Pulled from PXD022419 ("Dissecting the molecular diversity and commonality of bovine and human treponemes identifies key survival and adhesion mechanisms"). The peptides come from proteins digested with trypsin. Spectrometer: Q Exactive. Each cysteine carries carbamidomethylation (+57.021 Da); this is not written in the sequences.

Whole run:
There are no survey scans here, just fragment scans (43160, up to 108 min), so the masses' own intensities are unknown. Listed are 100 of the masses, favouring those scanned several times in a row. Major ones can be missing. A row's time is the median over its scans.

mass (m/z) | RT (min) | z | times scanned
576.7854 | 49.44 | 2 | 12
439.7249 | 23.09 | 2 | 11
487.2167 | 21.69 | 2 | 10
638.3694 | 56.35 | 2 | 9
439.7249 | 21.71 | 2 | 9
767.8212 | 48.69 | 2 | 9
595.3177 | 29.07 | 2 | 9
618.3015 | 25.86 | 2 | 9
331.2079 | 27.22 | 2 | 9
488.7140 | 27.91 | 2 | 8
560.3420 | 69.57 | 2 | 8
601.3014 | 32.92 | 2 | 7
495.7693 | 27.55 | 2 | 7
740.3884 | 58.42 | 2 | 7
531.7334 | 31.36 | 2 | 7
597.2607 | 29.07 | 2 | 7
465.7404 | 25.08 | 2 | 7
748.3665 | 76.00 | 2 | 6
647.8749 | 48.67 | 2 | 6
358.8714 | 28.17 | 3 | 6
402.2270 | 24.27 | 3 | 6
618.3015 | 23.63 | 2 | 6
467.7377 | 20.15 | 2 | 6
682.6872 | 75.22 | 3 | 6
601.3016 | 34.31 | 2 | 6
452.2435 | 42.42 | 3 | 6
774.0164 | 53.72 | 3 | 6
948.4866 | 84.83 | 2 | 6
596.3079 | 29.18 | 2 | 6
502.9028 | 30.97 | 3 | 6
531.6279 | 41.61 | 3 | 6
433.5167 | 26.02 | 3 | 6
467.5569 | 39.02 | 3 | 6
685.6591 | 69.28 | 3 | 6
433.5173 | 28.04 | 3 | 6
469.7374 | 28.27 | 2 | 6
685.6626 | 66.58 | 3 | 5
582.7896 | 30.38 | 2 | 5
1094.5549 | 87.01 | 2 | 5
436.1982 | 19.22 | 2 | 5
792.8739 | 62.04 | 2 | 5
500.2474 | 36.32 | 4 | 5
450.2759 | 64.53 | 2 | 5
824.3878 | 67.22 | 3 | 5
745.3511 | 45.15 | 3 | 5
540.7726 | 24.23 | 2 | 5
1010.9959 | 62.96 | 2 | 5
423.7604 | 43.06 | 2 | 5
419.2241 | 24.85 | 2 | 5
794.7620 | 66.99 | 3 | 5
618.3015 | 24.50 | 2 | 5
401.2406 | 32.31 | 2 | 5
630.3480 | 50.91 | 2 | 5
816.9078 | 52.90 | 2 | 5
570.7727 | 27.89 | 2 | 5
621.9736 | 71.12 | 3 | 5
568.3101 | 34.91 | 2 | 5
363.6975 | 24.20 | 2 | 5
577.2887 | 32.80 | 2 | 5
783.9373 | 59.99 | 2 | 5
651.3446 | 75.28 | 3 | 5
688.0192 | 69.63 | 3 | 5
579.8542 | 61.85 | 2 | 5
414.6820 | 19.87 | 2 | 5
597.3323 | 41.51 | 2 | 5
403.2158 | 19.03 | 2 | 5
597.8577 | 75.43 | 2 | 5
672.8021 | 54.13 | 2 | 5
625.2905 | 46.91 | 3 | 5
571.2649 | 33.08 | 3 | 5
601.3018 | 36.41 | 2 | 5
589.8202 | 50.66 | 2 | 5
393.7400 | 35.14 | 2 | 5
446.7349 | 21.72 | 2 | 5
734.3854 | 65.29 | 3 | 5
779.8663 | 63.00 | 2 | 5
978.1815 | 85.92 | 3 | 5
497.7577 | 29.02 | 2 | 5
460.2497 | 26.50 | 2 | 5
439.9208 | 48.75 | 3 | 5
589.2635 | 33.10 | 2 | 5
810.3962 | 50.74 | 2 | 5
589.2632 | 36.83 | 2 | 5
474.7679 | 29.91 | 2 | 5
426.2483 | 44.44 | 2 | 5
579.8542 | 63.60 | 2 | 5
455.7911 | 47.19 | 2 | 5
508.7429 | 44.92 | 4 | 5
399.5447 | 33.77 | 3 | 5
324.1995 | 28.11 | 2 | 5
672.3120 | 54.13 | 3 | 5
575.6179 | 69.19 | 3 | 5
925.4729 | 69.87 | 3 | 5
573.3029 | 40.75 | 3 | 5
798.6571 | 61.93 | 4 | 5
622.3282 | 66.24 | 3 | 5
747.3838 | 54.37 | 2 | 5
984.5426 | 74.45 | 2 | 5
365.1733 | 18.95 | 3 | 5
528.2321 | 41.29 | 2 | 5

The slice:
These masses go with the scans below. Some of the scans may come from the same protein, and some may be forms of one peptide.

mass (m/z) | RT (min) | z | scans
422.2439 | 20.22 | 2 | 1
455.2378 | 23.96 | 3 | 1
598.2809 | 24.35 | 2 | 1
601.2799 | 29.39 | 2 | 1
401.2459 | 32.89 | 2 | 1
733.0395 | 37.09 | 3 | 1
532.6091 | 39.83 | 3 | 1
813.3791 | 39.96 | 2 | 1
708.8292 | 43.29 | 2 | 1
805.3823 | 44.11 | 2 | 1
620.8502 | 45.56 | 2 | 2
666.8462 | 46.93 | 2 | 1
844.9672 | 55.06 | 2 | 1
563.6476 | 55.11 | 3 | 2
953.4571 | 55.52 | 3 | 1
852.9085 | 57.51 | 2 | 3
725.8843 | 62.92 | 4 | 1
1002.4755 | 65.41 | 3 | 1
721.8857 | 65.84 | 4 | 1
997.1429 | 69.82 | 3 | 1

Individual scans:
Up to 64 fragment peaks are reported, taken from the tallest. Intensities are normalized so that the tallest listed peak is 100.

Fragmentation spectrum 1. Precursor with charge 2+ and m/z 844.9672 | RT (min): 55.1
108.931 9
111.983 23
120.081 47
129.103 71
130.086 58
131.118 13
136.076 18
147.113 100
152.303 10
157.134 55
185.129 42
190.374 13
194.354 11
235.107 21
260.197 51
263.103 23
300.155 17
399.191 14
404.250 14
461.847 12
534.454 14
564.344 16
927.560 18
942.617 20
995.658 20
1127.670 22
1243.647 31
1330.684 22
Fragment annotation:
147.113  y1
129.103  y1-H2O
130.086  y1-NH3
157.134  a2
260.197  y2
120.081  immonium F
185.129  b2
1243.647  b11
263.103  internal-DF
1330.684  b12
1127.670  y10
235.107  internal-DF-CO
927.560  y8
300.155  b3
564.344  y10++
Interpretation: IADFDLSIRPDSVLK (prob. 0.99)

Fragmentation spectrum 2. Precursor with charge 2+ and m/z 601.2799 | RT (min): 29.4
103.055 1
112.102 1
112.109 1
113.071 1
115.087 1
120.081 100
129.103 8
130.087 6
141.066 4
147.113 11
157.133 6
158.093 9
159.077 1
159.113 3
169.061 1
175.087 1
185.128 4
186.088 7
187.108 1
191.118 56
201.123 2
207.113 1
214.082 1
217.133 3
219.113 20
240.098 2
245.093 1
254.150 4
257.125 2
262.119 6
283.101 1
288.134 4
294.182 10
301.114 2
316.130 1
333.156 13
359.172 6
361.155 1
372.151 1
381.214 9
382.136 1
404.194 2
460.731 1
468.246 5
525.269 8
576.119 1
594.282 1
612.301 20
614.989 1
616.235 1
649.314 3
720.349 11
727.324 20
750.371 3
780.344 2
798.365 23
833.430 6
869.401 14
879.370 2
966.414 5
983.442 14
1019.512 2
Fragment annotation:
120.081  immonium F
191.118  a2
798.365  y8
219.113  b2
727.324  y7
612.301  y6
983.442  y10
869.401  y9
333.156  b3
147.113  y1
294.182  y2
158.093  internal-NA-CO
381.214  y3
129.103  y1-H2O
525.269  y5
186.088  internal-NA
130.087  y1-NH3
262.119  internal-FN
966.414  y10-NH3
468.246  y4
404.194  b4
257.125  internal-NAA
316.130  b3-NH3
372.151  internal-NAAD
Interpretation: AFNAADSGSSFK (prob. 0.99)

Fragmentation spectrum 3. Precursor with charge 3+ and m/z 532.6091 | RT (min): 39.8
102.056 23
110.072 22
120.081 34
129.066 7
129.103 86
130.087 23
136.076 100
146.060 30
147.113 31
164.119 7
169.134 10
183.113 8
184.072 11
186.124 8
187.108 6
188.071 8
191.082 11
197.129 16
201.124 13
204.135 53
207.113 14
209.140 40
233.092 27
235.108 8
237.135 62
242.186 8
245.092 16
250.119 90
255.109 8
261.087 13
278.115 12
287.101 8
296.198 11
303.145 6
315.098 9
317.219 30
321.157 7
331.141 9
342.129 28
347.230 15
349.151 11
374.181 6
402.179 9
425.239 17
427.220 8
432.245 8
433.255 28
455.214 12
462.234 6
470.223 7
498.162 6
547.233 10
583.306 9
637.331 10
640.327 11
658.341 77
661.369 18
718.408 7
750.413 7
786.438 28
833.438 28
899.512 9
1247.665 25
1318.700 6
Fragment annotation:
136.076  immonium Y
250.119  a2
129.103  y1-H2O
658.341  y6
204.135  y2
120.081  immonium F
147.113  y1
317.219  y3
342.129  internal-PED
786.438  y7
1247.665  y12
130.087  y1-NH3
102.056  immonium E
207.113  internal-YA-CO
261.087  b2-NH3
278.115  b2
455.214  internal-PEDI
349.151  b3
640.327  y6-H2O
899.512  y8
331.141  b3-H2O
186.124  y2-H2O
242.186  internal-IK
432.245  y4
235.108  internal-YA
129.066  internal-AG
321.157  a3
470.223  internal-KPED
187.108  y2-NH3
1318.700  y13
Interpretation: NYAGGSFIKPEDIGK (prob. 0.99)
Probable co-eluting peptide: HVPVVEVNGNTVTVK (3+), giving b2 237.135, y3 347.230, b4 433.255, b6 661.369, y7 718.408

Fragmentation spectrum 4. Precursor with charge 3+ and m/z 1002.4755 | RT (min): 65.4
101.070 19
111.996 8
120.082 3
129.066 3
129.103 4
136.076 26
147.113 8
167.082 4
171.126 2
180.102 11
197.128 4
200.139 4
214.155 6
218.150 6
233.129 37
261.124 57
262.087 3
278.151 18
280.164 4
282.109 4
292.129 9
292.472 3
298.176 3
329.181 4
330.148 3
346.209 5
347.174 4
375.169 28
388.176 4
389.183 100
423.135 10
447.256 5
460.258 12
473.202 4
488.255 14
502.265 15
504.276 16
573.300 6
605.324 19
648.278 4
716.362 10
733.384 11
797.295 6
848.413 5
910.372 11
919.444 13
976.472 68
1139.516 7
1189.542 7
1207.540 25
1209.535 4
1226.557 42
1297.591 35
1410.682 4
Fragment annotation:
389.183  internal-PYQ
976.472  y10
261.124  b2
1226.557  y12
233.129  a2
1297.591  y13
375.169  b3
136.076  immonium Y
1207.540  b10
605.324  y6
101.070  immonium Q
504.276  y5
502.265  internal-IPYQ
488.255  b4
919.444  y9
460.258  a4
910.372  b7
733.384  y7
716.362  y7-NH3
423.135  internal-CFD
292.129  internal-YQ
147.113  y1
1139.516  y11
1189.542  b10-H2O
218.150  y2
573.300  internal-PYQIA
447.256  y4
346.209  y3
848.413  y8
1410.682  y14
1209.535  y12-NH3
200.139  y2-H2O
648.278  b5
329.181  y3-NH3
347.174  a3
129.103  y1-H2O
197.128  b2-CH4SO
280.164  internal-PSI-H2O
262.087  internal-M[Oxidation]N
120.082  immonium F
129.066  internal-GA
298.176  internal-PSI
Interpretation: LM[Oxidation]NICFDPSIPYQIASYGADQTGTQAK (prob. 0.99)

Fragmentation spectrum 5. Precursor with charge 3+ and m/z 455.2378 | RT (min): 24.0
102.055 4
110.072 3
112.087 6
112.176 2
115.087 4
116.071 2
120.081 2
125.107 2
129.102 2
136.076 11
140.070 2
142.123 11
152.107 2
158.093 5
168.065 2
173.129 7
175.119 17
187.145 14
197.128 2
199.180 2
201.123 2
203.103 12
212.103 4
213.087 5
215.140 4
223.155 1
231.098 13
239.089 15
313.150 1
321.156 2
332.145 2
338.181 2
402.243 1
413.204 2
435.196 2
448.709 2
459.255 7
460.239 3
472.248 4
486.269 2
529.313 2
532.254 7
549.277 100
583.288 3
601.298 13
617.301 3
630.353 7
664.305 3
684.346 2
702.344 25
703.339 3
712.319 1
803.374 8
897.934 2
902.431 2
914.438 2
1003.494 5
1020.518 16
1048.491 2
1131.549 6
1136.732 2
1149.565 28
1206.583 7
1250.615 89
Fragment annotation:
549.277  y4
1250.615  y10
1149.565  y9
175.119  y1
1020.518  y8
187.145  a2
231.098  internal-TE
203.103  internal-TE-CO
136.076  immonium Y
803.374  y6-NH3
532.254  y4-NH3
173.129  internal-TV-CO
1131.549  y9-H2O
112.087  immonium R-NH3
213.087  internal-DP
158.093  y1-NH3
1003.494  y8-NH3
212.103  internal-PN
472.248  internal-TVRD
102.055  immonium E
215.140  b2
460.239  y7++
617.301  y10-NH3++
664.305  y5
321.156  y2-NH3
197.128  b2-H2O
332.145  internal-TET
338.181  y2
201.123  internal-TV
435.196  y3-NH3
486.269  internal-ETVR
Interpretation: ITETVRDPNYR (prob. 0.99)

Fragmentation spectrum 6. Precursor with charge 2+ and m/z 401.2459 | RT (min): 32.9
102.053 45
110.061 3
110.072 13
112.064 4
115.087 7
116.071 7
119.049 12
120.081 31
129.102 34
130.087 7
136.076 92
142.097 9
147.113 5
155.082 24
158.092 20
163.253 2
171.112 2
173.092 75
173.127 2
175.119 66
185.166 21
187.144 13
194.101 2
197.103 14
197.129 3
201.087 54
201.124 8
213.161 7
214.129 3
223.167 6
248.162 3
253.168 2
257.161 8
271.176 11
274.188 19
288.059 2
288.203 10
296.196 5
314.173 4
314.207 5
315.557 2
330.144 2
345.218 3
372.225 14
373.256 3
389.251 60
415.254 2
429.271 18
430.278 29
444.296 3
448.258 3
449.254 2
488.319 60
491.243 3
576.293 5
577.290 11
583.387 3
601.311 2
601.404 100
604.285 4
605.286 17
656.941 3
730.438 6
Fragment annotation:
601.404  y5
173.092  a2
175.119  y1
488.319  y4
389.251  y3
201.087  b2
185.166  internal-LV-CO
158.092  y1-NH3
372.225  y3-NH3
271.176  y2-NH3
288.203  y2
201.124  internal-VT
213.161  internal-LV
296.196  internal-LVT-H2O
314.207  internal-LVT
314.173  b3
583.387  y5-H2O
173.127  internal-VT-CO
Interpretation: AELVTLR (prob. 0.99)

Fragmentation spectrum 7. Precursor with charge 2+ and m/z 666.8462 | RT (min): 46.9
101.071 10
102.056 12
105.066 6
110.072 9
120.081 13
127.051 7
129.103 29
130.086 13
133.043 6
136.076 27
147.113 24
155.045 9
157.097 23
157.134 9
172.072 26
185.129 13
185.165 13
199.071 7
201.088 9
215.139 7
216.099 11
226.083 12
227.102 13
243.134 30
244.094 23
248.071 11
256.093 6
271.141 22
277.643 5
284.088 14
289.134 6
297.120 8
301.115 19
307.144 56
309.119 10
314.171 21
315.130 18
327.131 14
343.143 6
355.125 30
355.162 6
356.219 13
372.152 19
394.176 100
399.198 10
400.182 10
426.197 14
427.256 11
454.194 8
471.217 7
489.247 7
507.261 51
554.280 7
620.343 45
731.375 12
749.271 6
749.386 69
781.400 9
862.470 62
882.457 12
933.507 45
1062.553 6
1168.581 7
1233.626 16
Fragment annotation:
394.176  y3
749.386  y6
862.470  y7
307.144  y2
507.261  y4
933.507  y8
620.343  y5
243.134  internal-IE
129.103  a2
172.072  internal-GN
147.113  y1
244.094  internal-NE
157.097  b2
271.141  b3
314.171  internal-EAI
301.115  internal-GNE
372.152  internal-GNEA
315.130  internal-NEA
1233.626  y11
356.219  internal-IEL
130.086  y1-NH3
185.129  internal-AI
226.083  internal-NE-H2O
102.056  immonium E
731.375  y6-H2O
248.071  internal-SC
216.099  internal-NE-CO
427.256  internal-AIEL
400.182  b4
157.134  internal-AI-CO
201.088  internal-EA
454.194  b5-NH3
297.120  internal-NEA-H2O
489.247  y4-H2O
471.217  b5
215.139  internal-IE-CO
289.134  y2-H2O
1062.553  y9
133.043  immonium C(cam)
Interpretation: VGNEAIELLSCK (prob. 0.99)

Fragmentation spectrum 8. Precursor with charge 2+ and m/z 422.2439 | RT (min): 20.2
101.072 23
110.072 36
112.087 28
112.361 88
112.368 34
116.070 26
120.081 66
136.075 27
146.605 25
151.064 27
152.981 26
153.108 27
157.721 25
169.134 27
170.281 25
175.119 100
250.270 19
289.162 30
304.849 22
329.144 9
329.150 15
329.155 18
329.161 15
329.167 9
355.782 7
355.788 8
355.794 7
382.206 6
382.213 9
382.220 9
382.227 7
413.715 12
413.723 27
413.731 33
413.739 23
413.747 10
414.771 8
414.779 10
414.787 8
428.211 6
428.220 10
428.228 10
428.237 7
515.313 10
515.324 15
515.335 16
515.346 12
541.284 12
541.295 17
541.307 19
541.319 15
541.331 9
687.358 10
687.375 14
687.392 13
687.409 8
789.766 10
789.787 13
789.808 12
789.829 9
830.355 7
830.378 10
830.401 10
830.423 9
Fragment annotation:
175.119  y1
413.731  precursor-NH3++
112.087  immonium R-NH3
101.072  immonium Q
541.307  b5
329.155  b3
515.335  y4
687.375  y6
428.228  b4
Interpretation: RGDVIQR (prob. 0.70)

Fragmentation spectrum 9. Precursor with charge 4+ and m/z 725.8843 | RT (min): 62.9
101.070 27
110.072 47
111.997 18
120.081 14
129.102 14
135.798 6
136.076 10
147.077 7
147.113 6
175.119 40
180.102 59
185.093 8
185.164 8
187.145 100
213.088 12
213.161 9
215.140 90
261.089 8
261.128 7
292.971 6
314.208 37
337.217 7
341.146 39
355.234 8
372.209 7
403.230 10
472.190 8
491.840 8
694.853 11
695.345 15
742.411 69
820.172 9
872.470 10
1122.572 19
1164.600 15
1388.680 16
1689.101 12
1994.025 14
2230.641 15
Fragment annotation:
187.145  a2
215.140  b2
742.411  y6
110.072  immonium H
175.119  y1
341.146  internal-PDQ
314.208  b3
101.070  immonium Q
1388.680  y12
213.088  internal-PD
694.853  y12++
403.230  y3
213.161  internal-LV
472.190  internal-MPDQ
185.093  internal-PD-CO
355.234  internal-ILQ
185.164  internal-LV-CO
261.128  internal-M[Oxidation]I
Interpretation: TLVLMPDQM[Oxidation]ILQIHESVGHPLEIDR (prob. 0.45); TLVLM[Oxidation]PDQMILQIHESVGHPLEIDR (prob. 0.45)
The fragments leave the site open.

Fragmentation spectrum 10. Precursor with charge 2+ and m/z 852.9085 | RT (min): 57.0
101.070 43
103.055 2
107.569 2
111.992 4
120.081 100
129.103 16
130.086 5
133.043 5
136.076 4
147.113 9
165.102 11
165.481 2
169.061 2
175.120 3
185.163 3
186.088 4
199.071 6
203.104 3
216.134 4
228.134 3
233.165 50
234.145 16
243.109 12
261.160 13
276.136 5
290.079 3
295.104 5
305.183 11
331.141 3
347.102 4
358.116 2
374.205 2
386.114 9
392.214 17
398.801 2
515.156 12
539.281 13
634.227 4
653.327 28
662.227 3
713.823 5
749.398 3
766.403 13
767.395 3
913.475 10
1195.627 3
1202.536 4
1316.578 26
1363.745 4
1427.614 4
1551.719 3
Fragment annotation:
120.081  immonium F
233.165  a2
101.070  immonium Q
653.327  y6
1316.578  y12
392.214  y4
129.103  y1-H2O
234.145  y2
766.403  y7
539.281  y5
261.160  b2
243.109  internal-QGG
305.183  y3
913.475  y8
147.113  y1
276.136  internal-FQ
130.086  y1-NH3
713.823  y13-H2O++
133.043  immonium C(cam)
1202.536  y10
347.102  internal-GCE
186.088  internal-QG
1427.614  y13-NH3
216.134  y2-H2O
290.079  internal-CE
228.134  internal-LN
374.205  y4-H2O
Interpretation: LFQGGCEFLNFSASK (prob. 0.99)

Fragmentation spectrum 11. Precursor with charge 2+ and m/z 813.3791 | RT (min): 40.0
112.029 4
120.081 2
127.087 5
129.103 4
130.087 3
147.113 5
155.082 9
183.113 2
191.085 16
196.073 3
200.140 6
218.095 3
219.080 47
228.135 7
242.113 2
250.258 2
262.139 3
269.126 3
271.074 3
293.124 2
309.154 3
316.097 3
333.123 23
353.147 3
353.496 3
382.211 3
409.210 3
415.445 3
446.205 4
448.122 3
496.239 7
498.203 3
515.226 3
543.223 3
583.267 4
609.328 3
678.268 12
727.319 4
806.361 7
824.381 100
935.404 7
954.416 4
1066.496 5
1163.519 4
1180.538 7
Fragment annotation:
824.381  y8
219.080  b2
333.123  b3
191.085  a2
155.082  b2-CH4SO
1180.538  y11
228.135  internal-NL
496.239  y4
806.361  y8-H2O
935.404  y9-H2O
200.140  internal-NL-CO
1066.496  y10
147.113  y1
727.319  y7
129.103  y1-H2O
446.205  b4
1163.519  y11-NH3
583.267  y5
316.097  b3-NH3
269.126  b3-CH4SO
262.139  y2
130.087  y1-NH3
382.211  b4-CH4SO
543.223  b5-NH3
409.210  y3
120.081  immonium F
242.113  internal-PGS
Interpretation: M[Oxidation]ANLNLEPGSSSFDK (prob. 0.99)

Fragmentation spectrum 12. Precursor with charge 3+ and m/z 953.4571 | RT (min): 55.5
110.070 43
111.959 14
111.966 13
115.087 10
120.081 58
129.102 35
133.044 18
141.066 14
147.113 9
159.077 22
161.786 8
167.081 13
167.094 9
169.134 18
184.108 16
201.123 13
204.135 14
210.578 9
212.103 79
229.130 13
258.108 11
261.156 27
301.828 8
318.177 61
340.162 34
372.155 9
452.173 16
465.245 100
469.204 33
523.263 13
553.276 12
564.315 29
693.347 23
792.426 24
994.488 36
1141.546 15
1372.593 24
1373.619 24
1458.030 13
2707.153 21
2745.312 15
Fragment annotation:
465.245  y5
212.103  internal-PN
318.177  y4
120.081  immonium F
110.070  immonium H
994.488  y10
129.102  y1-H2O
340.162  internal-PNQ
469.204  internal-EPNQ
564.315  y6
261.156  y3
792.426  y8
693.347  y7
159.077  a2
133.044  immonium C(cam)
184.108  internal-PN-CO
1141.546  y11
204.135  y2
258.108  internal-QE
147.113  y1
Interpretation: GEPNQEIAVGHASPVCAFSDVEVFGGGK (prob. 0.90)

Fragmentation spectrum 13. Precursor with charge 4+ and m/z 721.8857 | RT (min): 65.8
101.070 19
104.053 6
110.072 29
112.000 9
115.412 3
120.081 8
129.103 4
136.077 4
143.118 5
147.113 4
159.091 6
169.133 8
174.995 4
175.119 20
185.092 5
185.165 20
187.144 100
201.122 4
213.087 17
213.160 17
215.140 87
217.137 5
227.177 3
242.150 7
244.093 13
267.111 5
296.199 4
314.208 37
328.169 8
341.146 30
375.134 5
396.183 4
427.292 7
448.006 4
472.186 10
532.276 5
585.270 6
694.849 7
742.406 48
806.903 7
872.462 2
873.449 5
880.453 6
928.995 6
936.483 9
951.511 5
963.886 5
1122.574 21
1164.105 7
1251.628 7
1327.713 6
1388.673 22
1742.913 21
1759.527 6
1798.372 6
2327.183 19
Fragment annotation:
187.144  a2
215.140  b2
742.406  y6
314.208  b3
341.146  internal-PDQ
110.072  immonium H
1388.673  y12
1742.913  y15
1122.574  y10
175.119  y1
185.165  internal-LV-CO
2327.183  y20
101.070  immonium Q
213.087  internal-PD
213.160  internal-LV
244.093  internal-DQ
472.186  internal-MPDQ
936.483  y8
694.849  y12++
1251.628  y11
427.292  b4
242.150  internal-LQ
1164.105  y20++
806.903  y14-NH3++
880.453  b8-H2O
585.270  internal-PDQMI
104.053  immonium M
267.111  internal-HE
375.134  internal-DQM
532.276  y4
185.092  internal-PD-CO
873.449  b15-NH3++
296.199  b3-H2O
227.177  internal-IL
Interpretation: TLVLMPDQMILQIHESVGHPLEIDR (prob. 0.99)

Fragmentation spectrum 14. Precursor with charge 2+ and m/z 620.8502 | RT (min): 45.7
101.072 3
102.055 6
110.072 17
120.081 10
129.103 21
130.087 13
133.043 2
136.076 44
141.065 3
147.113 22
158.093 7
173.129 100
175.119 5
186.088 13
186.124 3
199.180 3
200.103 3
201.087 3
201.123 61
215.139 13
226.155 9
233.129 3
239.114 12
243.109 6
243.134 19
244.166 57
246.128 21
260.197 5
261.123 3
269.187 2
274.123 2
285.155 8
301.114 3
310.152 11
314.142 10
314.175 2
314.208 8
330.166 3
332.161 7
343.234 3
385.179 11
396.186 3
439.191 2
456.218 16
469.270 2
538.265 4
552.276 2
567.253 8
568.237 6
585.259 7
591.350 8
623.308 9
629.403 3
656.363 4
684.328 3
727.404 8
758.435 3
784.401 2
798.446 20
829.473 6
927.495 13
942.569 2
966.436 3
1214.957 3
Fragment annotation:
173.129  a2
201.123  b2
244.166  y2
147.113  y1
129.103  y1-H2O
798.446  y8
243.134  internal-LE
130.087  y1-NH3
215.139  internal-LE-CO
186.088  internal-NA
927.495  y9
226.155  y2-H2O
314.208  b3
727.404  y7
285.155  internal-NAV
158.093  internal-NA-CO
243.109  internal-QN
102.055  immonium E
343.234  y3
101.072  immonium Q
201.087  internal-EA
200.103  internal-AQ
Interpretation: SLLEAAQNAVPK (prob. 0.99)

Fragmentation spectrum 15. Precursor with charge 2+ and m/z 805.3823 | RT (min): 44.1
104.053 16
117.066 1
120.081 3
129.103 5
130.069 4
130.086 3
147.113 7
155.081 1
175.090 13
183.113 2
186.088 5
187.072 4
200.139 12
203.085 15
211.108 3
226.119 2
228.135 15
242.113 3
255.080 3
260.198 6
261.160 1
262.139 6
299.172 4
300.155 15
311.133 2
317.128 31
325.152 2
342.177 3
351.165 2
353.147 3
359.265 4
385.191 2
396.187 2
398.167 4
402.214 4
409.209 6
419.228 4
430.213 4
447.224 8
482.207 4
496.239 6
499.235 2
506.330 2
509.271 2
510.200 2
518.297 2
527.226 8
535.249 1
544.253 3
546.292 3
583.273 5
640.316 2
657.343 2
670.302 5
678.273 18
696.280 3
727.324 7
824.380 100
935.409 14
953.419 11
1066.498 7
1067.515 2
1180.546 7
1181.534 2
Relative to scan 11, this peptide measures about 15.99 Da lighter. Shared peaks include that scan's y2, y3, y4, y5, y7, y8, y10 and y11. Moved by the same mass: that scan's b2 to 203.085, b3 to 317.128, b4 to 430.213.
Fragment annotation:
824.380  y8
317.128  b3
104.053  immonium M
228.135  internal-NL
203.085  b2
935.409  y9-H2O
175.090  a2
200.139  internal-NL-CO
953.419  y9
527.226  b5-NH3
147.113  y1
1066.498  y10
727.324  y7
1180.546  y11
262.139  y2
496.239  y4
409.209  y3
129.103  y1-H2O
670.302  y6
583.273  y5
186.088  internal-AN
402.214  a4
430.213  b4
299.172  internal-ANL
242.113  internal-PGS
120.081  immonium F
130.086  y1-NH3
544.253  b5
342.177  internal-NLN
657.343  b6
640.316  b6-NH3
155.081  internal-PG
Interpretation: MANLNLEPGSSSFDK (prob. 0.99)

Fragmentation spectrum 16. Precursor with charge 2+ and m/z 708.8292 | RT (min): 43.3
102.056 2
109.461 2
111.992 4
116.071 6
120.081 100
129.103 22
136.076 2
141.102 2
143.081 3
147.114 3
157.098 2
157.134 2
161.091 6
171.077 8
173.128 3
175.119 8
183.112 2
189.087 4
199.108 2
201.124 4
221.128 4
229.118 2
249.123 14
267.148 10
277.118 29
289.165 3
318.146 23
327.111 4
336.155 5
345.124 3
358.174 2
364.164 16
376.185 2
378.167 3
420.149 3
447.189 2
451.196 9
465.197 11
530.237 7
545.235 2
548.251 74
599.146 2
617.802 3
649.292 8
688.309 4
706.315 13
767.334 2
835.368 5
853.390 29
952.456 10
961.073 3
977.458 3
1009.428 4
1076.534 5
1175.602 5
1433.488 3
Fragment annotation:
120.081  immonium F
548.251  y5
277.118  internal-FE
853.390  y8
318.146  b3-H2O
129.103  y1-H2O
364.164  y3
249.123  internal-TF
706.315  y7
465.197  b4
952.456  y9
451.196  y4
171.077  b2-H2O
649.292  y6
530.237  y5-H2O
161.091  a2
336.155  b3
835.368  y8-H2O
327.111  internal-PSC-H2O
688.309  y7-H2O
201.124  internal-EV-CO
189.087  b2
221.128  internal-TF-CO
147.114  y1
345.124  internal-PSC
378.167  internal-TFE
447.189  b4-H2O
376.185  internal-FEV
199.108  internal-TP
358.174  internal-FEV-H2O
229.118  internal-EV
102.056  immonium E
Interpretation: STFEVFGTPSCGK (prob. 0.99)

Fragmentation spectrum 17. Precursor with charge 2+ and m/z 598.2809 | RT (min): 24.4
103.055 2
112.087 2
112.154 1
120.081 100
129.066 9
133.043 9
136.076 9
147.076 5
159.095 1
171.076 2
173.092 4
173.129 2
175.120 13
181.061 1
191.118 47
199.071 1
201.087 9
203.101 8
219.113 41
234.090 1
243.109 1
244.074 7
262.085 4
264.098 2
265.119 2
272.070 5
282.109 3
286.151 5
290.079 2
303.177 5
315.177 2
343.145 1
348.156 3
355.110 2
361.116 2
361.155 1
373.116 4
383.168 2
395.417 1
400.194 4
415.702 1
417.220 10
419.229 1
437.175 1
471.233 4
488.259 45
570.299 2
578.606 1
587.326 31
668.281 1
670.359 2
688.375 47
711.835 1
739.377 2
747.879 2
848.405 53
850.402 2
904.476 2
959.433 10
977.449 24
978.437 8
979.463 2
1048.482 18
Fragment annotation:
120.081  immonium F
848.405  y7
191.118  a2
688.375  y6
488.259  y4
219.113  b2
587.326  y5
977.449  y8
1048.482  y9
175.120  y1
959.433  y8-H2O
417.220  y3
201.087  internal-AE
133.043  immonium C(cam)
244.074  internal-CT-H2O
272.070  internal-EC-H2O
286.151  y2-NH3
303.177  y2
262.085  internal-CT
400.194  y3-NH3
471.233  y4-NH3
173.092  internal-AE-CO
348.156  b3
290.079  internal-EC
361.116  internal-AEC
112.087  immonium R-NH3
670.359  y6-H2O
570.299  y5-NH3
361.155  internal-CTV
234.090  internal-CT-CO
415.702  y7-H2O++
343.145  internal-CTV-H2O
243.109  internal-NQ
Interpretation: FAECTVANQR (prob. 0.99)

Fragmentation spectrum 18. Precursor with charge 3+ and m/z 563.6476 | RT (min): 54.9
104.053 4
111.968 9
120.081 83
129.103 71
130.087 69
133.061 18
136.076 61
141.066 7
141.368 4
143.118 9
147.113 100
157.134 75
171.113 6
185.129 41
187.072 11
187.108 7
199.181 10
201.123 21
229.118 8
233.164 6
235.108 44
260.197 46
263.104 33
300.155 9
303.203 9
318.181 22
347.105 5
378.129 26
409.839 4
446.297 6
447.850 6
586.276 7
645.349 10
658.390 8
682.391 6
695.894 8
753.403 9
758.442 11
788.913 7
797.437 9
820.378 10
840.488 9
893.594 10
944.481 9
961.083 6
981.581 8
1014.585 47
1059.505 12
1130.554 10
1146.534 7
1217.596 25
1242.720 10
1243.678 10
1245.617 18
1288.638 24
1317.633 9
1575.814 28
The same neutral mass as scan 1, in a different charge state and at about the same time. Shared peaks include that scan's b2, b3, y1 and y2.
Fragment annotation:
147.113  y1
120.081  immonium F
157.134  a2
129.103  y1-H2O
130.087  y1-NH3
1014.585  y9
260.197  y2
235.108  internal-DF-CO
185.129  b2
263.104  internal-DF
1575.814  y14
378.129  internal-DFD
201.123  internal-LS
187.072  internal-AD
1242.720  y11
300.155  b3
229.118  internal-DL
187.108  internal-SV
446.297  y4
Interpretation: IADFDLSIRPDSVLK (prob. 0.99)

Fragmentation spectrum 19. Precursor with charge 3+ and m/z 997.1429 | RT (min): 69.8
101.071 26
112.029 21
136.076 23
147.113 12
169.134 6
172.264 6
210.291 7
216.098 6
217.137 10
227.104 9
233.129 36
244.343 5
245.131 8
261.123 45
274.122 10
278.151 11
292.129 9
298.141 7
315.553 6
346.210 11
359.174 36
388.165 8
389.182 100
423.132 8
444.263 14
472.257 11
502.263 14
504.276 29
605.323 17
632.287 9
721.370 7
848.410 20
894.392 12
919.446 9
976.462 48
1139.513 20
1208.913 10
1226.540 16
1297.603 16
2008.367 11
Relative to scan 4, this peptide measures about 16.00 Da lighter. Recurring here: scan 4's y1, y3, y5, y6, y8, y9, y10 and y13. Shifted by that mass: that scan's b2 to 245.131, b3 to 359.174, b4 to 472.257, b5 to 632.287, b7 to 894.392.
Fragment annotation:
389.182  internal-PYQ
976.462  y10
261.123  internal-PY
359.174  b3
233.129  internal-PY-CO
504.276  y5
101.071  immonium Q
136.076  immonium Y
848.410  y8
605.323  y6
1297.603  y13
502.263  internal-IPYQ
444.263  a4
147.113  y1
894.392  b7
346.210  y3
472.257  b4
217.137  a2
274.122  internal-IC
919.446  y9
292.129  internal-YQ
632.287  b5
423.132  internal-CFD
388.165  internal-NIC
245.131  b2
Interpretation: LMNICFDPSIPYQIASYGADQTGTQAK (prob. 0.99)

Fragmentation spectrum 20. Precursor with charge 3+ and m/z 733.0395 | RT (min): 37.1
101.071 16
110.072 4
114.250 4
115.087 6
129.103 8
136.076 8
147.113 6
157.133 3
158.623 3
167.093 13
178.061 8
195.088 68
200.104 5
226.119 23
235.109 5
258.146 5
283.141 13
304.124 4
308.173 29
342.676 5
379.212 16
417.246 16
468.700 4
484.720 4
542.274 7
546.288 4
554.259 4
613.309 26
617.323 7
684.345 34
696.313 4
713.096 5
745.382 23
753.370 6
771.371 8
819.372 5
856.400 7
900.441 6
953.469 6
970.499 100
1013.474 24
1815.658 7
Fragment annotation:
970.499  y10
195.088  b2
684.345  b7
308.173  b3
613.309  b6
1013.474  b10
226.119  internal-PQ
745.382  y8
379.212  b4
101.071  immonium Q
417.246  y4
167.093  a2
283.141  internal-PQG
771.371  b8
129.103  y1-H2O
136.076  immonium Y
542.274  b5
617.323  y6
856.400  y9-NH3
147.113  y1
753.370  b8-H2O
953.469  y10-NH3
200.104  internal-AQ
258.146  y2-NH3
235.109  internal-AY
342.676  b7++
110.072  immonium H
554.259  internal-PQGAAE
546.288  y5
Interpretation: GHIAYAASQNLTPQGAAEAAQK (prob. 0.99)

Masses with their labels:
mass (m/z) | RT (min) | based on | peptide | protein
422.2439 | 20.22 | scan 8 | RGDVIQR (uncertain) | TldD/PmbA (S6A0U9), if the peptide is right
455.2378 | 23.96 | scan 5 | ITETVRDPNYR | TldD/PmbA (S6A0U9)
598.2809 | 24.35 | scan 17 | FAECTVANQR | TldD/PmbA (S6A0U9)
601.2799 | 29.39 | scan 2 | AFNAADSGSSFK | TldD/PmbA (S6A0U9)
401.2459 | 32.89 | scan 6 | AELVTLR | TldD/PmbA (S6A0U9)
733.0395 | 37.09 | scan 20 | GHIAYAASQNLTPQGAAEAAQK | TldD/PmbA (S6A0U9)
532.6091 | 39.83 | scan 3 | NYAGGSFIKPEDIGK | TldD/PmbA (S6A0U9)
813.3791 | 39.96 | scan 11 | M[Oxidation]ANLNLEPGSSSFDK | TldD/PmbA (S6A0U9)
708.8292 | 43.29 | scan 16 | STFEVFGTPSCGK | TldD/PmbA (S6A0U9)
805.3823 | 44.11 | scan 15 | MANLNLEPGSSSFDK | TldD/PmbA (S6A0U9)
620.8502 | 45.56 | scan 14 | SLLEAAQNAVPK | TldD/PmbA (S6A0U9)
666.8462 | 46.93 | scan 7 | VGNEAIELLSCK | TldD/PmbA (S6A0U9)
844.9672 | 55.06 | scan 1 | IADFDLSIRPDSVLK | TldD/PmbA (S6A0U9)
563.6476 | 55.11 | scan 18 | IADFDLSIRPDSVLK | TldD/PmbA (S6A0U9)
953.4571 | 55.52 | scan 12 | GEPNQEIAVGHASPVCAFSDVEVFGGGK | TldD/PmbA (S6A0U9)
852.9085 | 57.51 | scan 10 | LFQGGCEFLNFSASK | TldD/PmbA (S6A0U9)
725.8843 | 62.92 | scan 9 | TLVLMPDQM[Oxidation]ILQIHESVGHPLEIDR (site uncertain) | TldD/PmbA (S6A0U9)
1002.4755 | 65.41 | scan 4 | LM[Oxidation]NICFDPSIPYQIASYGADQTGTQAK | TldD/PmbA (S6A0U9)
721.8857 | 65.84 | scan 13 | TLVLMPDQMILQIHESVGHPLEIDR | TldD/PmbA (S6A0U9)
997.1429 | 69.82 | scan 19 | LMNICFDPSIPYQIASYGADQTGTQAK | TldD/PmbA (S6A0U9)

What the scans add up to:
- Scans 1, 2, 3, 4, 5, 6, 7, 9, 10, 11, 12, 13, 14, 15, 16, 17, 18, 19 and 20: 15 peptides of TldD/PmbA (TPE_1904, S6A0U9, Treponema pedis). These scans cover residues 11-29, 64-112, 201-215, 221-232, 240-264, 271-285, 292-318, 348-357, 369-383, 424-434 and 451-491 of its 491 residues. Scan 8 may belong here too.